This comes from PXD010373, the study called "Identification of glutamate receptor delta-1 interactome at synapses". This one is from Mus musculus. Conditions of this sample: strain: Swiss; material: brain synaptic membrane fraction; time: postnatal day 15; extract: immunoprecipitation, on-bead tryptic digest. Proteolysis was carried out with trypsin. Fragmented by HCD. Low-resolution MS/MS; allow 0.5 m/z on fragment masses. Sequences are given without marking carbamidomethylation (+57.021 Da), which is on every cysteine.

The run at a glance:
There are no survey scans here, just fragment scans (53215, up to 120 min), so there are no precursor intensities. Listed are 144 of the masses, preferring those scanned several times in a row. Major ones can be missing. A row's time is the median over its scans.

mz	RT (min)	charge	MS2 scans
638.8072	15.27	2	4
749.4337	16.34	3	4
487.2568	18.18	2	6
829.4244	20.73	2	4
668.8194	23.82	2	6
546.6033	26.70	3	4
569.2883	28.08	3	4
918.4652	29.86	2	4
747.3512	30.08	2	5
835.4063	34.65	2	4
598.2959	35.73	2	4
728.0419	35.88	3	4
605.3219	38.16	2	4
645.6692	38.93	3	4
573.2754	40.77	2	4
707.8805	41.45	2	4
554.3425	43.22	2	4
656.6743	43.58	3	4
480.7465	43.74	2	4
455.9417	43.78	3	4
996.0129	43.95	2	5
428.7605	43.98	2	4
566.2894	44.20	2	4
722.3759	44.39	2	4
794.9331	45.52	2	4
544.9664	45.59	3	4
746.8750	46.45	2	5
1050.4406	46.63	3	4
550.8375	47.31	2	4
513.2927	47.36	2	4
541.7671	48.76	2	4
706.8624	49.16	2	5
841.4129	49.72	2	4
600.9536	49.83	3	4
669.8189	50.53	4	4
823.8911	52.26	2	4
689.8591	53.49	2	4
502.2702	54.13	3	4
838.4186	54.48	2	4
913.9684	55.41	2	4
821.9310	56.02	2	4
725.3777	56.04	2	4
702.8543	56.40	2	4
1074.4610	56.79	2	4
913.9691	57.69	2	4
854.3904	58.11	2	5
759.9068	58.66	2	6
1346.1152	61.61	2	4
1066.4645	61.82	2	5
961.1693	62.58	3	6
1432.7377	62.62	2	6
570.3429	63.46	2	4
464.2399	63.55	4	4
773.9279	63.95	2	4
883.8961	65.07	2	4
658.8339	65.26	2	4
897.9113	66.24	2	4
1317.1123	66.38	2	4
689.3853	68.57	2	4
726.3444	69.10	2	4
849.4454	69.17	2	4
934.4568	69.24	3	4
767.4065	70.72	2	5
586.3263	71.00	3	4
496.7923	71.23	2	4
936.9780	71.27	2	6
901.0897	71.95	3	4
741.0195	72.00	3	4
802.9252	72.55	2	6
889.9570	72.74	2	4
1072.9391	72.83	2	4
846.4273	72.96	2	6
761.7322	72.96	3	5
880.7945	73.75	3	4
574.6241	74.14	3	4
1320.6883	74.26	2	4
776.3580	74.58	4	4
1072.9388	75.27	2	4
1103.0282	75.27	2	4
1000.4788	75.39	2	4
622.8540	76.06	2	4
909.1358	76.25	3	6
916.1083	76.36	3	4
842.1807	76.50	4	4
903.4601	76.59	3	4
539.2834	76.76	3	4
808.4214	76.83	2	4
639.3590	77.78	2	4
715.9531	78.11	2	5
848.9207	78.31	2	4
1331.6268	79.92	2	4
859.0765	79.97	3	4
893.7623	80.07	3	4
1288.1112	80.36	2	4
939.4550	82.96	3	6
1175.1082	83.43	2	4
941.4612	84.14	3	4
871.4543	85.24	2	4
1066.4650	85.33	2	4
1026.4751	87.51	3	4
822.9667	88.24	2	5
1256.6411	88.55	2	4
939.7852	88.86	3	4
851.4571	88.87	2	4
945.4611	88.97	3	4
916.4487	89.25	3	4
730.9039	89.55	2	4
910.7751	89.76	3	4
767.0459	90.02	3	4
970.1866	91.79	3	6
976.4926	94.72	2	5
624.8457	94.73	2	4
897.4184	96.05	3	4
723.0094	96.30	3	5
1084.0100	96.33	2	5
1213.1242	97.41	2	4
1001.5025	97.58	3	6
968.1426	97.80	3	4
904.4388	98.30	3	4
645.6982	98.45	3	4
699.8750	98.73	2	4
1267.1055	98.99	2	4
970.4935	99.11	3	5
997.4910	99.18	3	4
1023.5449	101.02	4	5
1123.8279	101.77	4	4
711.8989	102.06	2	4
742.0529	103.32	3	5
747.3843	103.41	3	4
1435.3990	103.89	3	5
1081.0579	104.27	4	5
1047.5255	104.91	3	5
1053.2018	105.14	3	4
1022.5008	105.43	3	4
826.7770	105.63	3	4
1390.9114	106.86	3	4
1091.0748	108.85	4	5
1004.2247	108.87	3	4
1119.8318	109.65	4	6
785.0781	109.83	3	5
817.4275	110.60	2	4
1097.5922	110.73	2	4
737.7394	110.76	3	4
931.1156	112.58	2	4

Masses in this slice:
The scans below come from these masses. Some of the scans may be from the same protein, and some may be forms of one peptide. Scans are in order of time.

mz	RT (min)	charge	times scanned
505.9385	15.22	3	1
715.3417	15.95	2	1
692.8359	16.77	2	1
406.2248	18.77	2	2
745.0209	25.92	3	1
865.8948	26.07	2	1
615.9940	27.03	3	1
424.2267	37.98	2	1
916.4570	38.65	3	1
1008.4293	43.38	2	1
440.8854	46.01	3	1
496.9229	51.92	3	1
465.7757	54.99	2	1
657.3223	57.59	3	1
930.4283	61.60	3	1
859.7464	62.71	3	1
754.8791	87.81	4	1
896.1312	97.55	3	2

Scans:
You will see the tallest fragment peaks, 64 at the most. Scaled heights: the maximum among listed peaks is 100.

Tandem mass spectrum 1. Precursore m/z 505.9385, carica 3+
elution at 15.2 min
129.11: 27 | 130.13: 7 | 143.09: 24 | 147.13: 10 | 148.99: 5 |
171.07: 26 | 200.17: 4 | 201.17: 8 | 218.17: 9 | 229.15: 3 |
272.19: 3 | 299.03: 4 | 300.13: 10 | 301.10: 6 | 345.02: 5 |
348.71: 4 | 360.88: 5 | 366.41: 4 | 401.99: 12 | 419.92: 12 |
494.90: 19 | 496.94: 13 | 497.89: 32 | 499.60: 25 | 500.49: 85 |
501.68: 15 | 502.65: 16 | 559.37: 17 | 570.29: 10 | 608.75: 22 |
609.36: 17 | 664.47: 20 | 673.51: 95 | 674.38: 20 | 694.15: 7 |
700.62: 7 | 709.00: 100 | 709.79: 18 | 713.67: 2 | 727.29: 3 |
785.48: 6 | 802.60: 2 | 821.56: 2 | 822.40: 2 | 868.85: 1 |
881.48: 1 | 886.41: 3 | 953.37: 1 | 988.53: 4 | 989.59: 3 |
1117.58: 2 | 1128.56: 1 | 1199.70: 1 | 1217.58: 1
Fragment assignments: 147.13 = y1 +K, 218.17 = y2 +A, 674.38 = y6, 802.60 = y7 +K, 401.99 = y7 2+, 988.53 = y9 +GE, 494.90 = y9 2+, 1117.58 = y10 +E, 559.37 = y10 2+, 608.75 = y11 2+ +V, 673.51 = y12 2+ +E, 709.00 = y13 2+ +A, 171.07 = b2 +VA, 300.13 = b3 +E, 129.11 = y1-H2O, 201.17 = y2-NH3, 785.48 = y7-NH3, 664.47 = y12-H2O 2+, 348.71 = b7-H2O 2+, 143.09 = a2, 272.19 = a3
Ranked matches:
  VAEVEGEKVDNKAK, 99%
From: Mitochondrial proton/calcium exchanger protein (Letm1, Q9Z2I0)

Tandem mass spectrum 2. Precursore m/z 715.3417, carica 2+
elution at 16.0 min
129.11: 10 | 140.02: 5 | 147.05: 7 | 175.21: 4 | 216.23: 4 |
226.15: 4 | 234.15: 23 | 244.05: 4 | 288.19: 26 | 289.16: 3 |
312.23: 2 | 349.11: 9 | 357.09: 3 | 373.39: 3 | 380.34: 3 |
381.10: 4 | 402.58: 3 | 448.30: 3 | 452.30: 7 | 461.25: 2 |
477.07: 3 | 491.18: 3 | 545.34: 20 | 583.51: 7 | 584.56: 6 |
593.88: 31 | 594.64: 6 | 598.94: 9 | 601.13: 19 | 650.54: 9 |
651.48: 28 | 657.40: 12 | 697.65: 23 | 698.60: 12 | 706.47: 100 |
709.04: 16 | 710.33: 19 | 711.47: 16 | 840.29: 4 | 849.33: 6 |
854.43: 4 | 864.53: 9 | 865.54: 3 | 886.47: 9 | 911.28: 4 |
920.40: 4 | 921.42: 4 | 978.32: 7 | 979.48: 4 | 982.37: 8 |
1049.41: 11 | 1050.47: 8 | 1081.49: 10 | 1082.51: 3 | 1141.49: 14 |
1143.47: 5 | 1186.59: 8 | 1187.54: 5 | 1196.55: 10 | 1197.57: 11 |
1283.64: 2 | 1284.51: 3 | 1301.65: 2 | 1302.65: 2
Fragment assignments: 147.05 = y1 +K, 234.15 = y2 +S, 349.11 = y3 +D, 448.30 = y4 +V, 849.33 = y8, 978.32 = y9 +E, 1049.41 = y10 +A, 1186.59 = y11 +H, 593.88 = y11 2+, 1301.65 = y12 +D, 651.48 = y12 2+, 244.05 = b2 +KD, 381.10 = b3 +H, 452.30 = b4 +A, 840.29 = b7 +EMQ, 911.28 = b8 +A, 982.37 = b9 +A, 1081.49 = b10 +V, 1196.55 = b11 +D, 598.94 = b11 2+, 129.11 = y1-H2O, 1284.51 = y12-NH3, 226.15 = b2-H2O, 706.47 = prec-H2O 2+, 979.48 = y9 isotope, 1050.47 = y10 isotope, 1082.51 = b10 isotope, 1187.54 = y11 isotope, 1302.65 = y12 isotope
Ranked matches:
  KDHAEMQAAVDSK, 99%
From: Disabled homolog 2-interacting protein (Dab2ip, Q3UHC7)

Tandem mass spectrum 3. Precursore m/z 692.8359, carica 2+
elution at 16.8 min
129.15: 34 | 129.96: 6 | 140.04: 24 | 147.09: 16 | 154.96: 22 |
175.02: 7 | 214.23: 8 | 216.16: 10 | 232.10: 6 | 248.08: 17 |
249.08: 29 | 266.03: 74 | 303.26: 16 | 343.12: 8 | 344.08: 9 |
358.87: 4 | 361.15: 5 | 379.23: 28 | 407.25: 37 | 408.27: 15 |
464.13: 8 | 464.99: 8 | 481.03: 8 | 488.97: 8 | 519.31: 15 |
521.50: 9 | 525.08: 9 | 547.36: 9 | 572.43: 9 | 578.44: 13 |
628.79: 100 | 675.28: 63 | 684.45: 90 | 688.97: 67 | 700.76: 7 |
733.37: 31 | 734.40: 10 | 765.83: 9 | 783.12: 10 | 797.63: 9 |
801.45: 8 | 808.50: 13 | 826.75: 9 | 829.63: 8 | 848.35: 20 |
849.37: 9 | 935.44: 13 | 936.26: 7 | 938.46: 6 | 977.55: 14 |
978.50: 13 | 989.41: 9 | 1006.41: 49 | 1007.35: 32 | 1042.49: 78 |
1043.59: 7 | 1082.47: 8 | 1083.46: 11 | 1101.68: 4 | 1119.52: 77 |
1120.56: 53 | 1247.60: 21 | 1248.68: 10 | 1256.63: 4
Fragment assignments: 147.09 = y1 +K, 303.26 = y2 +R, 733.37 = y6, 848.35 = y7 +D, 935.44 = y8 +S, 1006.41 = y9 +A, 1119.52 = y10 +I, 1247.60 = y11 +Q, 266.03 = b2 +HQ, 379.23 = b3 +I, 1082.47 = b10, 129.15 = y1-H2O, 989.41 = y9-NH3, 248.08 = b2-H2O, 249.08 = b2-NH3, 361.15 = b3-H2O, 519.31 = b5-H2O, 734.40 = y6 isotope, 849.37 = y7 isotope, 936.26 = y8 isotope, 1007.35 = y9 isotope, 1120.56 = y10 isotope, 1248.68 = y11 isotope
Ranked matches:
  HQIASDMPSDRK, 99%
From: Regulating synaptic membrane exocytosis protein 2 (Rims2, Q9EQZ7)

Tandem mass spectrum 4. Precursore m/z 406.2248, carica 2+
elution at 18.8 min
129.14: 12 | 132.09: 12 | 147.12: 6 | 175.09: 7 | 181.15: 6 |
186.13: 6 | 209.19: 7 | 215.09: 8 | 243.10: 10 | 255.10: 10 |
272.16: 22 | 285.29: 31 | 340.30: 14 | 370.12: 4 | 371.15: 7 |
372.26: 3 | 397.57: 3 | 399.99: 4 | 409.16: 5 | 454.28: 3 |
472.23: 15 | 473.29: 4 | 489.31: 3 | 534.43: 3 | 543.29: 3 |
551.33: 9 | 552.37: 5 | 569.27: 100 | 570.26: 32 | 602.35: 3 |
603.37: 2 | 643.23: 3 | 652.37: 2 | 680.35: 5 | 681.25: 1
Fragment assignments: 175.09 = y1 +R, 272.16 = y2 +P, 371.15 = y3 +V, 472.23 = y4 +T, 569.27 = y5 +P, 285.29 = y5 2+, 243.10 = b3 +GGQ, 255.10 = y2-NH3, 454.28 = y4-H2O, 551.33 = y5-H2O, 680.35 = y6-NH3, 215.09 = a3, 340.30 = y6-H2O 2+ or b4, 473.29 = y4 isotope, 570.26 = y5 isotope, 681.25 = y6-NH3 isotope
Ranked matches:
  GGQPTVPR, 99%
From: Disabled homolog 2-interacting protein (Dab2ip, Q3UHC7)

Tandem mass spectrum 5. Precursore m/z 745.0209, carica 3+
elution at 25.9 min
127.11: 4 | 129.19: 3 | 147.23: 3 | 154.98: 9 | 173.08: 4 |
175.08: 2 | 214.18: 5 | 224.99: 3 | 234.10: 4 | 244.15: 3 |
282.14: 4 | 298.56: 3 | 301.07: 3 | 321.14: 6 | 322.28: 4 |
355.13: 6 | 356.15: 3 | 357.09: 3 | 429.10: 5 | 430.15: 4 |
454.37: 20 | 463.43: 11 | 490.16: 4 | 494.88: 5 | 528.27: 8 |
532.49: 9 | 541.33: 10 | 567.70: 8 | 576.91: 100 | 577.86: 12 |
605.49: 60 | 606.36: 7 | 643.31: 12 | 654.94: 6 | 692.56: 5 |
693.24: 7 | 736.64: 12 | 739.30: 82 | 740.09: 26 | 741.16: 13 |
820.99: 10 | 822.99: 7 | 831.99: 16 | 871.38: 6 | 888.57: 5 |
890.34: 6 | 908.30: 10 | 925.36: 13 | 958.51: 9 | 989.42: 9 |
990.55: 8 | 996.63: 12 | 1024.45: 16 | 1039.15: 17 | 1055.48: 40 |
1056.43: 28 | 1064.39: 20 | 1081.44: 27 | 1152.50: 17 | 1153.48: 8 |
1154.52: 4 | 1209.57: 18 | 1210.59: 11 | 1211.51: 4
Fragment assignments: 147.23 = y1 +K, 234.10 = y2 +S, 321.14 = y3 +S, 643.31 = y6 +GQH, 871.38 = y8 +LD, 958.51 = y9 +S, 1055.48 = y10 +P, 528.27 = y10 2+, 1152.50 = y11 +P, 576.91 = y11 2+, 1209.57 = y12 +G, 605.49 = y12 2+, 654.94 = y13 2+ +V, 996.63 = y19 2+, 355.13 = b6 2+, 925.36 = b8 +ES, 463.43 = b8 2+, 1024.45 = b9 +V, 1081.44 = b10 +G, 541.33 = b10 2+, 888.57 = b17 2+, 908.30 = b8-NH3, 1064.39 = b10-NH3, 214.18 = a2, 301.07 = a3, 739.30 = prec-H2O 3+, 1056.43 = y10 isotope, 1153.48 = y11 isotope, 1210.59 = y12 isotope
Ranked matches:
  QLSHDQESVGPPSLDGQHSSK, 99%
From: Rho GTPase-activating protein 21 (Arhgap21, Q6DFV3)

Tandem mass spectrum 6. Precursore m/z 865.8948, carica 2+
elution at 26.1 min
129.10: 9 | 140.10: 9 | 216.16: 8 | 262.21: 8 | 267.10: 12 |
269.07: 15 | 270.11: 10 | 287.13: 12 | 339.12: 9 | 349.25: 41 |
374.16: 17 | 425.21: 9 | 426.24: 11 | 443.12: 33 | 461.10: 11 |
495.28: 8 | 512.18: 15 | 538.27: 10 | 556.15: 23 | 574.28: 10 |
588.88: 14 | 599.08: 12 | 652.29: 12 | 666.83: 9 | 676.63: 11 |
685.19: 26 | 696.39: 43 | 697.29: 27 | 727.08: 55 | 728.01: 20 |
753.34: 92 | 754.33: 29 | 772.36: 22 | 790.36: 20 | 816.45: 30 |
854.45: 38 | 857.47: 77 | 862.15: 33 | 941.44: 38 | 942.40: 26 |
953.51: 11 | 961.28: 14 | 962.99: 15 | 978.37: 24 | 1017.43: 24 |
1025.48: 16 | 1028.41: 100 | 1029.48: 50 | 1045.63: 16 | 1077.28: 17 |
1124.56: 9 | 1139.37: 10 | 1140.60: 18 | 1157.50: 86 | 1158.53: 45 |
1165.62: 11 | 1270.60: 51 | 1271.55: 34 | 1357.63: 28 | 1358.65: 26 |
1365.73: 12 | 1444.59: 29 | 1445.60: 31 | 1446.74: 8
Fragment assignments: 262.21 = y2 +RS, 349.25 = y3 +S, 512.18 = y4 +Y, 696.39 = y6 +PS, 753.34 = y7 +G, 854.45 = y8 +T, 941.44 = y9 +S, 1028.41 = y10 +S, 1157.50 = y11 +E, 1270.60 = y12 +L, 1357.63 = y13 +S, 1444.59 = y14 +S, 287.13 = b3 +ASQ, 374.16 = b4 +S, 461.10 = b5 +S, 574.28 = b6 +L, 790.36 = b8 +ES, 978.37 = b10 +ST, 495.28 = y4-NH3, 269.07 = b3-H2O, 443.12 = b5-H2O, 772.36 = b8-H2O, 1017.43 = b11-H2O, 754.33 = y7 isotope, 942.40 = y9 isotope, 1029.48 = y10 isotope, 1158.53 = y11 isotope, 1271.55 = y12 isotope, 1358.65 = y13 isotope, 1445.60 = y14 isotope
Ranked matches:
  ASQSSLESSTGPSYSRS, 99%
From: Regulating synaptic membrane exocytosis protein 2 (Rims2, Q9EQZ7)

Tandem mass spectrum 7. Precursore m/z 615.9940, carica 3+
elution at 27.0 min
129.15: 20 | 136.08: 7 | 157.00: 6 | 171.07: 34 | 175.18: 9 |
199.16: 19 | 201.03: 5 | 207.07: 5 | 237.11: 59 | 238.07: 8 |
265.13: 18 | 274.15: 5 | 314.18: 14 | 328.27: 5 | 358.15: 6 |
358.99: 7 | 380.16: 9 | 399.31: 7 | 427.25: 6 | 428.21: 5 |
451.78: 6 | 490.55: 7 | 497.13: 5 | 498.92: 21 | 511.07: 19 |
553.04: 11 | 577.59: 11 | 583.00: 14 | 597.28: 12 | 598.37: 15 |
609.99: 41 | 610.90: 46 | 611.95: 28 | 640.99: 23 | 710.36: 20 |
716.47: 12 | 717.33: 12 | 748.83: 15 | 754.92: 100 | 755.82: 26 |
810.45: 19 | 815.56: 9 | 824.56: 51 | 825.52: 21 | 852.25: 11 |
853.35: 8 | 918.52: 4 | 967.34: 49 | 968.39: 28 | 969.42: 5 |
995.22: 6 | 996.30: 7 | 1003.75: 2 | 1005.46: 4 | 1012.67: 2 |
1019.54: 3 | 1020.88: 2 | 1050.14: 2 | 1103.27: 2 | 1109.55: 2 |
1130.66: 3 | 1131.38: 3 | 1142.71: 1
Fragment assignments: 175.18 = y1 +R, 710.36 = y13 2+, 824.56 = y15 2+ +DL, 583.00 = y16 3+ +V, 199.16 = b2 +VV, 314.18 = b3 +D, 427.25 = b4 +L, 1109.55 = b10, 815.56 = y15-H2O 2+, 171.07 = a2, 553.04 = y5 or y10-NH3 2+, 609.99 = prec-H2O 3+
Ranked matches:
  VVDLLANRNNPSGPSHR, 90%
From: Rho GTPase-activating protein 21 (Arhgap21, Q6DFV3)

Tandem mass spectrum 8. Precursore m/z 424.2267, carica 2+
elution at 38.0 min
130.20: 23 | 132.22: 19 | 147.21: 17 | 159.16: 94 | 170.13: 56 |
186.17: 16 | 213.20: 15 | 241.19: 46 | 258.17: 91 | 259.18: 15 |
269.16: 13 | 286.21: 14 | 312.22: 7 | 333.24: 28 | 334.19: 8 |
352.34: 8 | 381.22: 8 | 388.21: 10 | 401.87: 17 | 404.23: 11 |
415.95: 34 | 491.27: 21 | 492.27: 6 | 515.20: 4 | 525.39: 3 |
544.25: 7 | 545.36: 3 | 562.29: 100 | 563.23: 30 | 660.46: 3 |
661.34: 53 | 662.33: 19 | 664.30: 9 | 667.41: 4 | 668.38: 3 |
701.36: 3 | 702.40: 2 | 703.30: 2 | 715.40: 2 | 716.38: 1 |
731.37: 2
Fragment assignments: 147.21 = y1 +K, 333.24 = y2 +W, 404.23 = y3 +A, 491.27 = y4 +S, 562.29 = y5 +A, 661.34 = y6 +V, 286.21 = b2 +WV, 515.20 = b5 +ASA, 701.36 = b6 +W, 544.25 = y5-H2O, 269.16 = b2-NH3, 258.17 = a2, 492.27 = y4 isotope, 563.23 = y5 isotope, 662.33 = y6 isotope
Ranked matches:
  WVASAWK, 99%
From: Thrombospondin type-1 domain-containing protein 7A (Thsd7a, Q69ZU6)

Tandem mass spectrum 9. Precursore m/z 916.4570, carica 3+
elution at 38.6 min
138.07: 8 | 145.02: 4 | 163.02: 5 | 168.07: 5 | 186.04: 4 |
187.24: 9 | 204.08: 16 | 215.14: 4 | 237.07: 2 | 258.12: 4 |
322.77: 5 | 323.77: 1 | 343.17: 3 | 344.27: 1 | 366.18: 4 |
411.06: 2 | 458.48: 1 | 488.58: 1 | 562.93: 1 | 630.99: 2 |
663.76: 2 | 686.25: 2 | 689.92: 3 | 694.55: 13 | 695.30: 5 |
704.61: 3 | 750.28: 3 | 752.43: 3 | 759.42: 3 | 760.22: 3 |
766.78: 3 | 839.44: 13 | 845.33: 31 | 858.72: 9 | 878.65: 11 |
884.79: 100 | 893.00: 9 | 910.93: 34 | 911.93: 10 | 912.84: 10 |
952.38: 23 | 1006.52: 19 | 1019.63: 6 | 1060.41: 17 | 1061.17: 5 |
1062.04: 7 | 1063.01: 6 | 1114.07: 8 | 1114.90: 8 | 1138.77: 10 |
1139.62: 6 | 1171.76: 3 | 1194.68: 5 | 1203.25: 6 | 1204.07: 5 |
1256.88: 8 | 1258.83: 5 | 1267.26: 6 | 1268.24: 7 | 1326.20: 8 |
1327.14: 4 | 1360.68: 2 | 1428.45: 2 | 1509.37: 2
Fragment assignments: 322.77 = y5 2+, 759.42 = y6 +D, 694.55 = y12 2+, 1138.77 = y20 2+, 1203.25 = y21 2+ +E, 1267.26 = y22 2+ +Q, 845.33 = y22 3+, 215.14 = b2 +TI, 343.17 = b3 +Q, 1360.68 = b12, 858.72 = b23 3+, 187.24 = a2, 839.44 = y22-H2O 3+ or y22-NH3 3+
Ranked matches:
  TIQESSNLNEEDTGVTNRDLISRR, 90%
From: Rho GTPase-activating protein 21 (Arhgap21, Q6DFV3)

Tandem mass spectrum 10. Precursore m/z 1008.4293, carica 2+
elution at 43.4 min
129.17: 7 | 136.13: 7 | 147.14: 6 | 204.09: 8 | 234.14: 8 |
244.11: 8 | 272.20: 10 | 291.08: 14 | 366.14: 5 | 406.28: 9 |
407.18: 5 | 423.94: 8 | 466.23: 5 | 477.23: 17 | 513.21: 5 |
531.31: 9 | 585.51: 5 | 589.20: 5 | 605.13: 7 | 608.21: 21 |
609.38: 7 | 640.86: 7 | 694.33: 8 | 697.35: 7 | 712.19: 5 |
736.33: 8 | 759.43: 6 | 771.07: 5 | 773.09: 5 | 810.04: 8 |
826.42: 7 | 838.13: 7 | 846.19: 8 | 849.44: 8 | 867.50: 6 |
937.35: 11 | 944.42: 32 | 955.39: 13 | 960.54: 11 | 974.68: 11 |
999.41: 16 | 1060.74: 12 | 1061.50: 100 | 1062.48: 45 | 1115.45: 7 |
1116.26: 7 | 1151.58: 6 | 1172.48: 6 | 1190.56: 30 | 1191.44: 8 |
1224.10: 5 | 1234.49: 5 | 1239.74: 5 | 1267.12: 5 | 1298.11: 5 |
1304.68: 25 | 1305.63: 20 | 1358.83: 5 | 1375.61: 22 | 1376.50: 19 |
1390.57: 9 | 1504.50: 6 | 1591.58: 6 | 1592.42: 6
Fragment assignments: 291.08 = y3 +GSK, 406.28 = y4 +N[Deamidated], 477.23 = y5 +A, 608.21 = y6 +M, 736.33 = y7 +Q, 849.44 = y8 +L, 1061.50 = y10 +PD, 531.31 = y10 2+, 1190.56 = y11 +E, 1304.68 = y12 +N, 1375.61 = y13 +A, 1591.58 = y15 +SE, 712.19 = b7, 826.42 = b8 +N, 955.39 = b9 +E, 129.17 = y1-H2O, 1172.48 = y11-H2O, 244.11 = b3-H2O, 694.33 = b7-H2O, 937.35 = b9-H2O, 1390.57 = b13-H2O, 234.14 = y2 or a3, 999.41 = prec-H2O 2+, 136.13 = imm(Y), 609.38 = y6 isotope, 1062.48 = y10 isotope, 1191.44 = y11 isotope, 1305.63 = y12 isotope, 1376.50 = y13 isotope, 1592.42 = y15 isotope
Ranked matches:
  SSSYSEANEPDLQMAN[Deamidated]GSK, 99%
From: Disabled homolog 2-interacting protein (Dab2ip, Q3UHC7)

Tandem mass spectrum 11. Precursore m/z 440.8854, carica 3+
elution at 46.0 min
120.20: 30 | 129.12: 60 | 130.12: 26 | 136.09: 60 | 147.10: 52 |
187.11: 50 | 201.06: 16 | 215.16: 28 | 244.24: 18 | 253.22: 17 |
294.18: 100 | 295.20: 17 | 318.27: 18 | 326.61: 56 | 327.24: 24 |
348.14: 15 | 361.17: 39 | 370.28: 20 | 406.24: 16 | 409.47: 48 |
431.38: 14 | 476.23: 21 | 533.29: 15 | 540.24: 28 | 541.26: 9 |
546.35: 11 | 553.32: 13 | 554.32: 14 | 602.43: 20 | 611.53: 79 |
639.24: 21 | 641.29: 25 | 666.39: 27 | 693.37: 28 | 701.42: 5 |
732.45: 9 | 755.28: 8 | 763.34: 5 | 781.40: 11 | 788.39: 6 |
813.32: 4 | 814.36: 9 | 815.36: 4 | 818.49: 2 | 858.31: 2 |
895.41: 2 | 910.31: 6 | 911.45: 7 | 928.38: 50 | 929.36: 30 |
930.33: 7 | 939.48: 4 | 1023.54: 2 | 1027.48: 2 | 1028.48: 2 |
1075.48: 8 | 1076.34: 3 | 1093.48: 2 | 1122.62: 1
Fragment assignments: 147.10 = y1 +K, 294.18 = y2 +F, 540.24 = y4 +MD, 641.29 = y5 +T, 788.39 = y6 +F, 476.23 = y7 2+ +Y, 554.32 = y8 2+ +R, 611.53 = y9 2+ +N, 370.28 = b3 +VNR, 533.29 = b4 +Y, 781.40 = b6 +FT, 1027.48 = b8 +MD, 129.12 = y1-H2O, 602.43 = y9-H2O 2+, 763.34 = b6-H2O, 895.41 = b7-NH3, 120.20 = imm(F), 136.09 = imm(Y), 541.26 = y4 isotope
Ranked matches:
  VNRYFTMDFK, 99%
From: Pituitary adenylate cyclase-activating polypeptide type I receptor (Adcyap1r1, P70205)

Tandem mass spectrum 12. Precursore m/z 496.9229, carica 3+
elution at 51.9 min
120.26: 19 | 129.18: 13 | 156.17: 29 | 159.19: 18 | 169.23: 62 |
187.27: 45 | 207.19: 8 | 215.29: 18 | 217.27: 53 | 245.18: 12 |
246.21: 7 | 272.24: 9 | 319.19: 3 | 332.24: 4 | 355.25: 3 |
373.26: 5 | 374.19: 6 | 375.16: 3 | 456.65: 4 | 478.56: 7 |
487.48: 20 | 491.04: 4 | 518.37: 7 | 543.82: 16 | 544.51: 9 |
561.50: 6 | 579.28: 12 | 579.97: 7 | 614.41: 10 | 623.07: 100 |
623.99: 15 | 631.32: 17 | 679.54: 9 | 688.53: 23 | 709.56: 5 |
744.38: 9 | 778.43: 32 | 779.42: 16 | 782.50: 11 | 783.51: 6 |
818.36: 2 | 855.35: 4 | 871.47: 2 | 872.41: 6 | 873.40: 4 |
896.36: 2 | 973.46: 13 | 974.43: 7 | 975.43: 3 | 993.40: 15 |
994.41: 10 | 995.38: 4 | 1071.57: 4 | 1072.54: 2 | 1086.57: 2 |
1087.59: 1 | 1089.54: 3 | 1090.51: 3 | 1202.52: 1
Fragment assignments: 156.17 = y1 +H, 374.19 = y3 +SM, 631.32 = y5 +KE, 744.38 = y6 +L, 872.41 = y7 +Q, 973.46 = y8 +T, 487.48 = y8 2+, 1086.57 = y9 +L, 543.82 = y9 2+, 579.28 = y10 2+ +A, 623.07 = y11 2+ +S, 688.53 = y12 2+ +M, 245.18 = b2 +LM, 332.24 = b3 +S, 1202.52 = b11, 679.54 = y12-H2O 2+, 217.27 = a2, 491.04 = prec-H2O 3+, 873.40 = y7 isotope, 974.43 = y8 isotope, 1087.59 = y9 isotope
Ranked matches:
  LMSALTQLKESMH, 99%
From: a variant or close relative of Disabled homolog 2-interacting protein (Dab2ip, Q3UHC7)

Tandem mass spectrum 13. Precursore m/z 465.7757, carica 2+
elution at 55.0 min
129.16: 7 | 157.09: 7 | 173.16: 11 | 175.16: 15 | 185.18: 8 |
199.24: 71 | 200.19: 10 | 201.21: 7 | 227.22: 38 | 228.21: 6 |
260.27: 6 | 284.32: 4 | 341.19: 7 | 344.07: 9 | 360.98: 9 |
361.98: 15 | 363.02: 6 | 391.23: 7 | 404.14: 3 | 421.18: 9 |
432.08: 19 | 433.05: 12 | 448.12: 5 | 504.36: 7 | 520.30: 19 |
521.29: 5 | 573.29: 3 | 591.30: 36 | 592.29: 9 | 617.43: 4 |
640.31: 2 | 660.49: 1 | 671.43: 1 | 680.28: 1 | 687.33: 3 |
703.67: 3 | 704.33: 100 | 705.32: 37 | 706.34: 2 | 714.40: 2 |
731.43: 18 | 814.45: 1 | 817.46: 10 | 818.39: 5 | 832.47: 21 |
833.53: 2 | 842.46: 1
Fragment assignments: 175.16 = y1 +R, 421.18 = y3 +MD, 520.30 = y4 +V, 591.30 = y5 +A, 704.33 = y6 +L, 817.46 = y7 +I, 227.22 = b2 +II, 157.09 = y1-H2O, 404.14 = y3-NH3, 573.29 = y5-H2O, 687.33 = y6-NH3, 199.24 = a2, 521.29 = y4 isotope, 592.29 = y5 isotope, 705.32 = y6 isotope, 818.39 = y7 isotope
Ranked matches:
  IILAVMDR, 99%
From: Regulating synaptic membrane exocytosis protein 2 (Rims2, Q9EQZ7)

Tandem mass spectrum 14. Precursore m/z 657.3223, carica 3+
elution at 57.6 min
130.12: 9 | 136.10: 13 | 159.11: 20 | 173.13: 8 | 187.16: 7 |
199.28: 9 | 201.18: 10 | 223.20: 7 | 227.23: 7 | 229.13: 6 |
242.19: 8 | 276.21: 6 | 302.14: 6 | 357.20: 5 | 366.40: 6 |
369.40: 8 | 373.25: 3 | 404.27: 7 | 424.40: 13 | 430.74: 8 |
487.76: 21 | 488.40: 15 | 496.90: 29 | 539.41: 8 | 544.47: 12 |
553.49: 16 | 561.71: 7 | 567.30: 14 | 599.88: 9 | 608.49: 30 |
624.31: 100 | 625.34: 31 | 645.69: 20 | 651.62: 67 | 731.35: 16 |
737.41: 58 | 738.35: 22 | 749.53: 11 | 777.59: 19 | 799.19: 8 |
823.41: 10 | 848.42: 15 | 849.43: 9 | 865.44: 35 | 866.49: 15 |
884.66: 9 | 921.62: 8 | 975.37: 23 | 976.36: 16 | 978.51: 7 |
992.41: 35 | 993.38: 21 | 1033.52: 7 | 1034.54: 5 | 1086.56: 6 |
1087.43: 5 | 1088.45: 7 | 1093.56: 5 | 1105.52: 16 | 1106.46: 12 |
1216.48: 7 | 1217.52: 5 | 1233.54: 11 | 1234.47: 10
Fragment assignments: 276.21 = y2 +TR, 404.27 = y3 +Q, 567.30 = y4 +Y, 624.31 = y5 +G, 737.41 = y6 +I, 369.40 = y6 2+, 865.44 = y7 +Q, 978.51 = y8 +I, 1093.56 = y9 +D, 921.62 = y14 2+, 992.41 = b7, 496.90 = b7 2+, 1105.52 = b8 +I, 553.49 = b8 2+, 1233.54 = b9 +Q, 424.40 = y7-H2O 2+, 975.37 = b7-NH3, 487.76 = b7-H2O 2+, 1088.45 = b8-NH3, 544.47 = b8-H2O 2+, 608.49 = b9-H2O 2+, 651.62 = prec-H2O 3+, 136.10 = imm(Y), 159.11 = imm(W), 625.34 = y5 isotope, 738.35 = y6 isotope, 866.49 = y7 isotope, 976.36 = b7-NH3 isotope, 993.38 = b7 isotope, 1106.46 = b8 isotope, 1234.47 = b9 isotope
Ranked matches:
  QENRYWDIQIGYQTR, 99%
From: Thrombospondin type-1 domain-containing protein 7A (Thsd7a, Q69ZU6)

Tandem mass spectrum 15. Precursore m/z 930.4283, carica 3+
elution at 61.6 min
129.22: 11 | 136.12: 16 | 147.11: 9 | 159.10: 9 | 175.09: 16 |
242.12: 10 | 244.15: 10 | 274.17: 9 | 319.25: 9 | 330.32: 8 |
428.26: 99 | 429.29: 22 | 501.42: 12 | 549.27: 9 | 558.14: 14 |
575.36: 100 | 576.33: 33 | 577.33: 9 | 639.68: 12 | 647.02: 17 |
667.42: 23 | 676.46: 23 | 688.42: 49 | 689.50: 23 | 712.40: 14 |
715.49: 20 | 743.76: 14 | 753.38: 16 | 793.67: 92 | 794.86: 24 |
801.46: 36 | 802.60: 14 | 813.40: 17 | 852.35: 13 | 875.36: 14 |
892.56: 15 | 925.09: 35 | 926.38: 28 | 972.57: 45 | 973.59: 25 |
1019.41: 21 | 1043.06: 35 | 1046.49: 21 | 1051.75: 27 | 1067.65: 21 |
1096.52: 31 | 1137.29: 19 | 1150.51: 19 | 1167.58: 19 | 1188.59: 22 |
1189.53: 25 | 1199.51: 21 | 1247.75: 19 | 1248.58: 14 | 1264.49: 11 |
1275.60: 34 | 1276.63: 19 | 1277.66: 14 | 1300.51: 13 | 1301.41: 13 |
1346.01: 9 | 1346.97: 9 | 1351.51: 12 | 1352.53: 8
Fragment assignments: 175.09 = y1 +R, 274.17 = y2 +V, 428.26 = y4 +PG, 575.36 = y5 +F, 688.42 = y6 +I, 801.46 = y7 +L, 972.57 = y9 +GN, 1188.59 = y11 +SE, 1275.60 = y12 +S, 330.32 = b6 2+, 875.36 = b8 +TD, 1019.41 = b10 +GS, 1150.51 = b11 +M, 1264.49 = b12 +N, 1351.51 = b13 +S, 676.46 = b13 2+, 1051.75 = b20 2+, 667.42 = b13-H2O 2+, 136.12 = imm(Y), 429.29 = y4 isotope, 576.33 = y5 isotope, 689.50 = y6 isotope, 802.60 = y7 isotope, 973.59 = y9 isotope, 1276.63 = y12 isotope, 1352.53 = b13 isotope
Ranked matches:
  QASRESTDGSMNSYSSEGNLIFPGVR, 99%
From: Regulating synaptic membrane exocytosis protein 2 (Rims2, Q9EQZ7)

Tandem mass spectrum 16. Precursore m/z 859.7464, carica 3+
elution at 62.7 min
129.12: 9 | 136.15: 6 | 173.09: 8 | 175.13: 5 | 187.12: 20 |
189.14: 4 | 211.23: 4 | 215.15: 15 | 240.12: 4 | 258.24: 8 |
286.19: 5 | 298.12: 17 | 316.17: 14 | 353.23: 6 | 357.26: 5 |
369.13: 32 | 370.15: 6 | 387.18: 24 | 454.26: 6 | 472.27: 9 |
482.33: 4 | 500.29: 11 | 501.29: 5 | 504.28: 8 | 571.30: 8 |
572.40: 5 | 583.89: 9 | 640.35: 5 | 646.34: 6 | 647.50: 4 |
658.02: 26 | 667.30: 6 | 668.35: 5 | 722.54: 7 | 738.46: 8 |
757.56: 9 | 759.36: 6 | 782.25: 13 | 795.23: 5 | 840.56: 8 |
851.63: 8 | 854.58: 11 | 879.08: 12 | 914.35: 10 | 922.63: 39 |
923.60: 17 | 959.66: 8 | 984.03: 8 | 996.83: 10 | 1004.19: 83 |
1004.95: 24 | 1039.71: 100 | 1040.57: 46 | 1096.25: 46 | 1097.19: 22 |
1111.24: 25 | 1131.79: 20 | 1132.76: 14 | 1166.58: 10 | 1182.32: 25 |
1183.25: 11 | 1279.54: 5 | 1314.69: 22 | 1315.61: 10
Fragment assignments: 175.13 = y1 +R, 504.28 = y5, 667.30 = y6 +Y, 738.46 = y7 +A, 1166.58 = y11, 583.89 = y11 2+, 1279.54 = y12 +L, 640.35 = y12 2+, 757.56 = y14 2+ +AY, 879.08 = y16 2+ +QD, 922.63 = y17 2+ +S, 1004.19 = y18 2+ +Y, 1039.71 = y19 2+ +A, 1096.25 = y20 2+ +L, 1131.79 = y21 2+ +A, 1182.32 = y22 2+ +T, 215.15 = b2 +DV, 316.17 = b3 +T, 387.18 = b4 +A, 500.29 = b5 +L, 571.30 = b6 +A, 298.12 = b3-H2O, 369.13 = b4-H2O, 187.12 = a2, 472.27 = a5, 136.15 = imm(Y), 370.15 = b4-H2O isotope, 501.29 = b5 isotope
Ranked matches:
  DVTALAYSQDAYLKGNEAYSGNAR, 99%
From: a variant or close relative of Rho GTPase-activating protein 21 (Arhgap21, Q6DFV3)

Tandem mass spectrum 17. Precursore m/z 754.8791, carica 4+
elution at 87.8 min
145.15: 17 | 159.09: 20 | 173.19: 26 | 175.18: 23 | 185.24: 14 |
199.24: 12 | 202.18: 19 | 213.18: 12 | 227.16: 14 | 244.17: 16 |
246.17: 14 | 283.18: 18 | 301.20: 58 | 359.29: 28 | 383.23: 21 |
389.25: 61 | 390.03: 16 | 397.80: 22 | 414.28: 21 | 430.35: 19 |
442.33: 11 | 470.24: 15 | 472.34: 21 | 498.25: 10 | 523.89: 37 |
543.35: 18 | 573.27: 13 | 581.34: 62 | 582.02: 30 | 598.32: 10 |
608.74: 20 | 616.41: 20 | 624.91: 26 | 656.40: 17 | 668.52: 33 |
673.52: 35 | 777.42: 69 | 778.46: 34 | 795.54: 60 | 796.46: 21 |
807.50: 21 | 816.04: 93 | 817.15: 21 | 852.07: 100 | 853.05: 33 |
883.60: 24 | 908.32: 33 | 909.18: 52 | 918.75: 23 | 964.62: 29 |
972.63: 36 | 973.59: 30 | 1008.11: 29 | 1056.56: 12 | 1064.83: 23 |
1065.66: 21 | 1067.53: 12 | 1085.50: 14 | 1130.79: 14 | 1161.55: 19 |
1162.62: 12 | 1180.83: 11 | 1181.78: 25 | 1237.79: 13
Fragment assignments: 175.18 = y1 +R, 777.42 = y6, 389.25 = y6 2+, 523.89 = y9 2+ +GPD, 673.52 = y12 2+ +EGL, 795.54 = y14 2+ +ED, 852.07 = y15 2+ +L, 908.32 = y16 2+ +L, 972.63 = y17 2+ +Q, 1008.11 = y18 2+ +A, 1130.79 = y20 2+ +MN, 1237.79 = y22 2+ +LT, 173.19 = b2 +TA, 244.17 = b3 +A, 430.35 = b4 +W, 543.35 = b5 +L, 656.40 = b6 +L, 145.15 = a2, 159.09 = imm(W), 778.46 = y6 isotope
Ranked matches:
  TAAWLLTMNAQLLEDEGLGPDPPHRDR, 99%
From: Disabled homolog 2-interacting protein (Dab2ip, Q3UHC7)

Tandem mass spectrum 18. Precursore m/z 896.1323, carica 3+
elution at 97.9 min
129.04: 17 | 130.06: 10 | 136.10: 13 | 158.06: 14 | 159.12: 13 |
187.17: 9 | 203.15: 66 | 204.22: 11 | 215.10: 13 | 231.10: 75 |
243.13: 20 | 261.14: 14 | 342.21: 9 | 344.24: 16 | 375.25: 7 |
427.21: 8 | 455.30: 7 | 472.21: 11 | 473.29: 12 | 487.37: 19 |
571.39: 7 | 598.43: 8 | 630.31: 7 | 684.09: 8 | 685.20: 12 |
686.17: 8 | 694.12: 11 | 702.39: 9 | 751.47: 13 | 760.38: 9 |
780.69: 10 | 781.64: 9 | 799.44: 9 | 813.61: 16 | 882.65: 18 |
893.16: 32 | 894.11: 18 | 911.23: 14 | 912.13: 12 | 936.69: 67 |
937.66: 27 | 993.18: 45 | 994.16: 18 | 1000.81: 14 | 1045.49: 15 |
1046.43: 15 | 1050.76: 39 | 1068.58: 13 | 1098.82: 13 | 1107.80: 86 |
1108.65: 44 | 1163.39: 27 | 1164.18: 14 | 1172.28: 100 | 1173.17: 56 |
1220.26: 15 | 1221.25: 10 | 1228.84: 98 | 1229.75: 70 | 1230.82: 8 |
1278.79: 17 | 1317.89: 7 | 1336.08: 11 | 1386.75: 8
Fragment assignments: 261.14 = y2 +NK, 487.37 = y4 +PE, 1386.75 = y12, 694.12 = y12 2+, 751.47 = y13 2+ +D, 893.16 = y16 2+ +GLI, 936.69 = y17 2+ +S, 993.18 = y18 2+ +L, 1050.76 = y19 2+ +D, 1107.80 = y20 2+ +N, 1172.28 = y21 2+ +E, 1228.84 = y22 2+ +I, 231.10 = b2 +MV, 344.24 = b3 +I, 473.29 = b4 +E, 702.39 = b6 +ND, 129.04 = y1-H2O, 243.13 = y2-H2O, 571.39 = y5-NH3, 1098.82 = y20-H2O 2+, 455.30 = b4-H2O, 203.15 = a2
Ranked matches:
  MVIENDLSGLIDFTRLPSPTPENK, 99%
From: Disabled homolog 2-interacting protein (Dab2ip, Q3UHC7)

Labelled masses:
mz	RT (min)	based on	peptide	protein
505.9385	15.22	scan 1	VAEVEGEKVDNKAK	Letm1
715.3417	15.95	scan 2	KDHAEMQAAVDSK	Dab2ip
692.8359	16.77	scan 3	HQIASDMPSDRK	Rims2
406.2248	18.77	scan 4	GGQPTVPR	Dab2ip
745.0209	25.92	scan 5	QLSHDQESVGPPSLDGQHSSK	Arhgap21
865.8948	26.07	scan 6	ASQSSLESSTGPSYSRS	Rims2
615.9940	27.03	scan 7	VVDLLANRNNPSGPSHR	Arhgap21
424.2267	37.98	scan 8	WVASAWK	Thsd7a
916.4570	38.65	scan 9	TIQESSNLNEEDTGVTNRDLISRR	Arhgap21
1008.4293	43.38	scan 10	SSSYSEANEPDLQMAN[Deamidated]GSK	Dab2ip
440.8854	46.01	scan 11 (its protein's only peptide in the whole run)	VNRYFTMDFK	Adcyap1r1 (rests on one peptide)
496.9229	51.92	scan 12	LMSALTQLKESMH	a variant or close relative of Dab2ip
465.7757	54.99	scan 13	IILAVMDR	Rims2
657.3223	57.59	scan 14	QENRYWDIQIGYQTR	Thsd7a
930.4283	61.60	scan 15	QASRESTDGSMNSYSSEGNLIFPGVR	Rims2
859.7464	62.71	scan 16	DVTALAYSQDAYLKGNEAYSGNAR	a variant or close relative of Arhgap21
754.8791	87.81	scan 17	TAAWLLTMNAQLLEDEGLGPDPPHRDR	Dab2ip
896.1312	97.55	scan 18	MVIENDLSGLIDFTRLPSPTPENK	Dab2ip

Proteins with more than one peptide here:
- Scans 2, 4, 10, 12, 17 and 18: 6 peptides of Disabled homolog 2-interacting protein (Dab2ip, Q3UHC7) or of its close relatives.
- Scans 3, 6, 13 and 15: 4 peptides of Regulating synaptic membrane exocytosis protein 2 (Rims2, Q9EQZ7). These scans cover residues 39-46, 263-274, 1322-1347 and 1514-1530 of its 1530 residues.
- Scans 5, 7, 9 and 16: 4 peptides of Rho GTPase-activating protein 21 (Arhgap21, Q6DFV3) or of its close relatives.
- Scans 8 and 14: 2 peptides of Thrombospondin type-1 domain-containing protein 7A (Thsd7a, Q69ZU6). These scans cover residues 301-315 and 1467-1473 of its 1645 residues.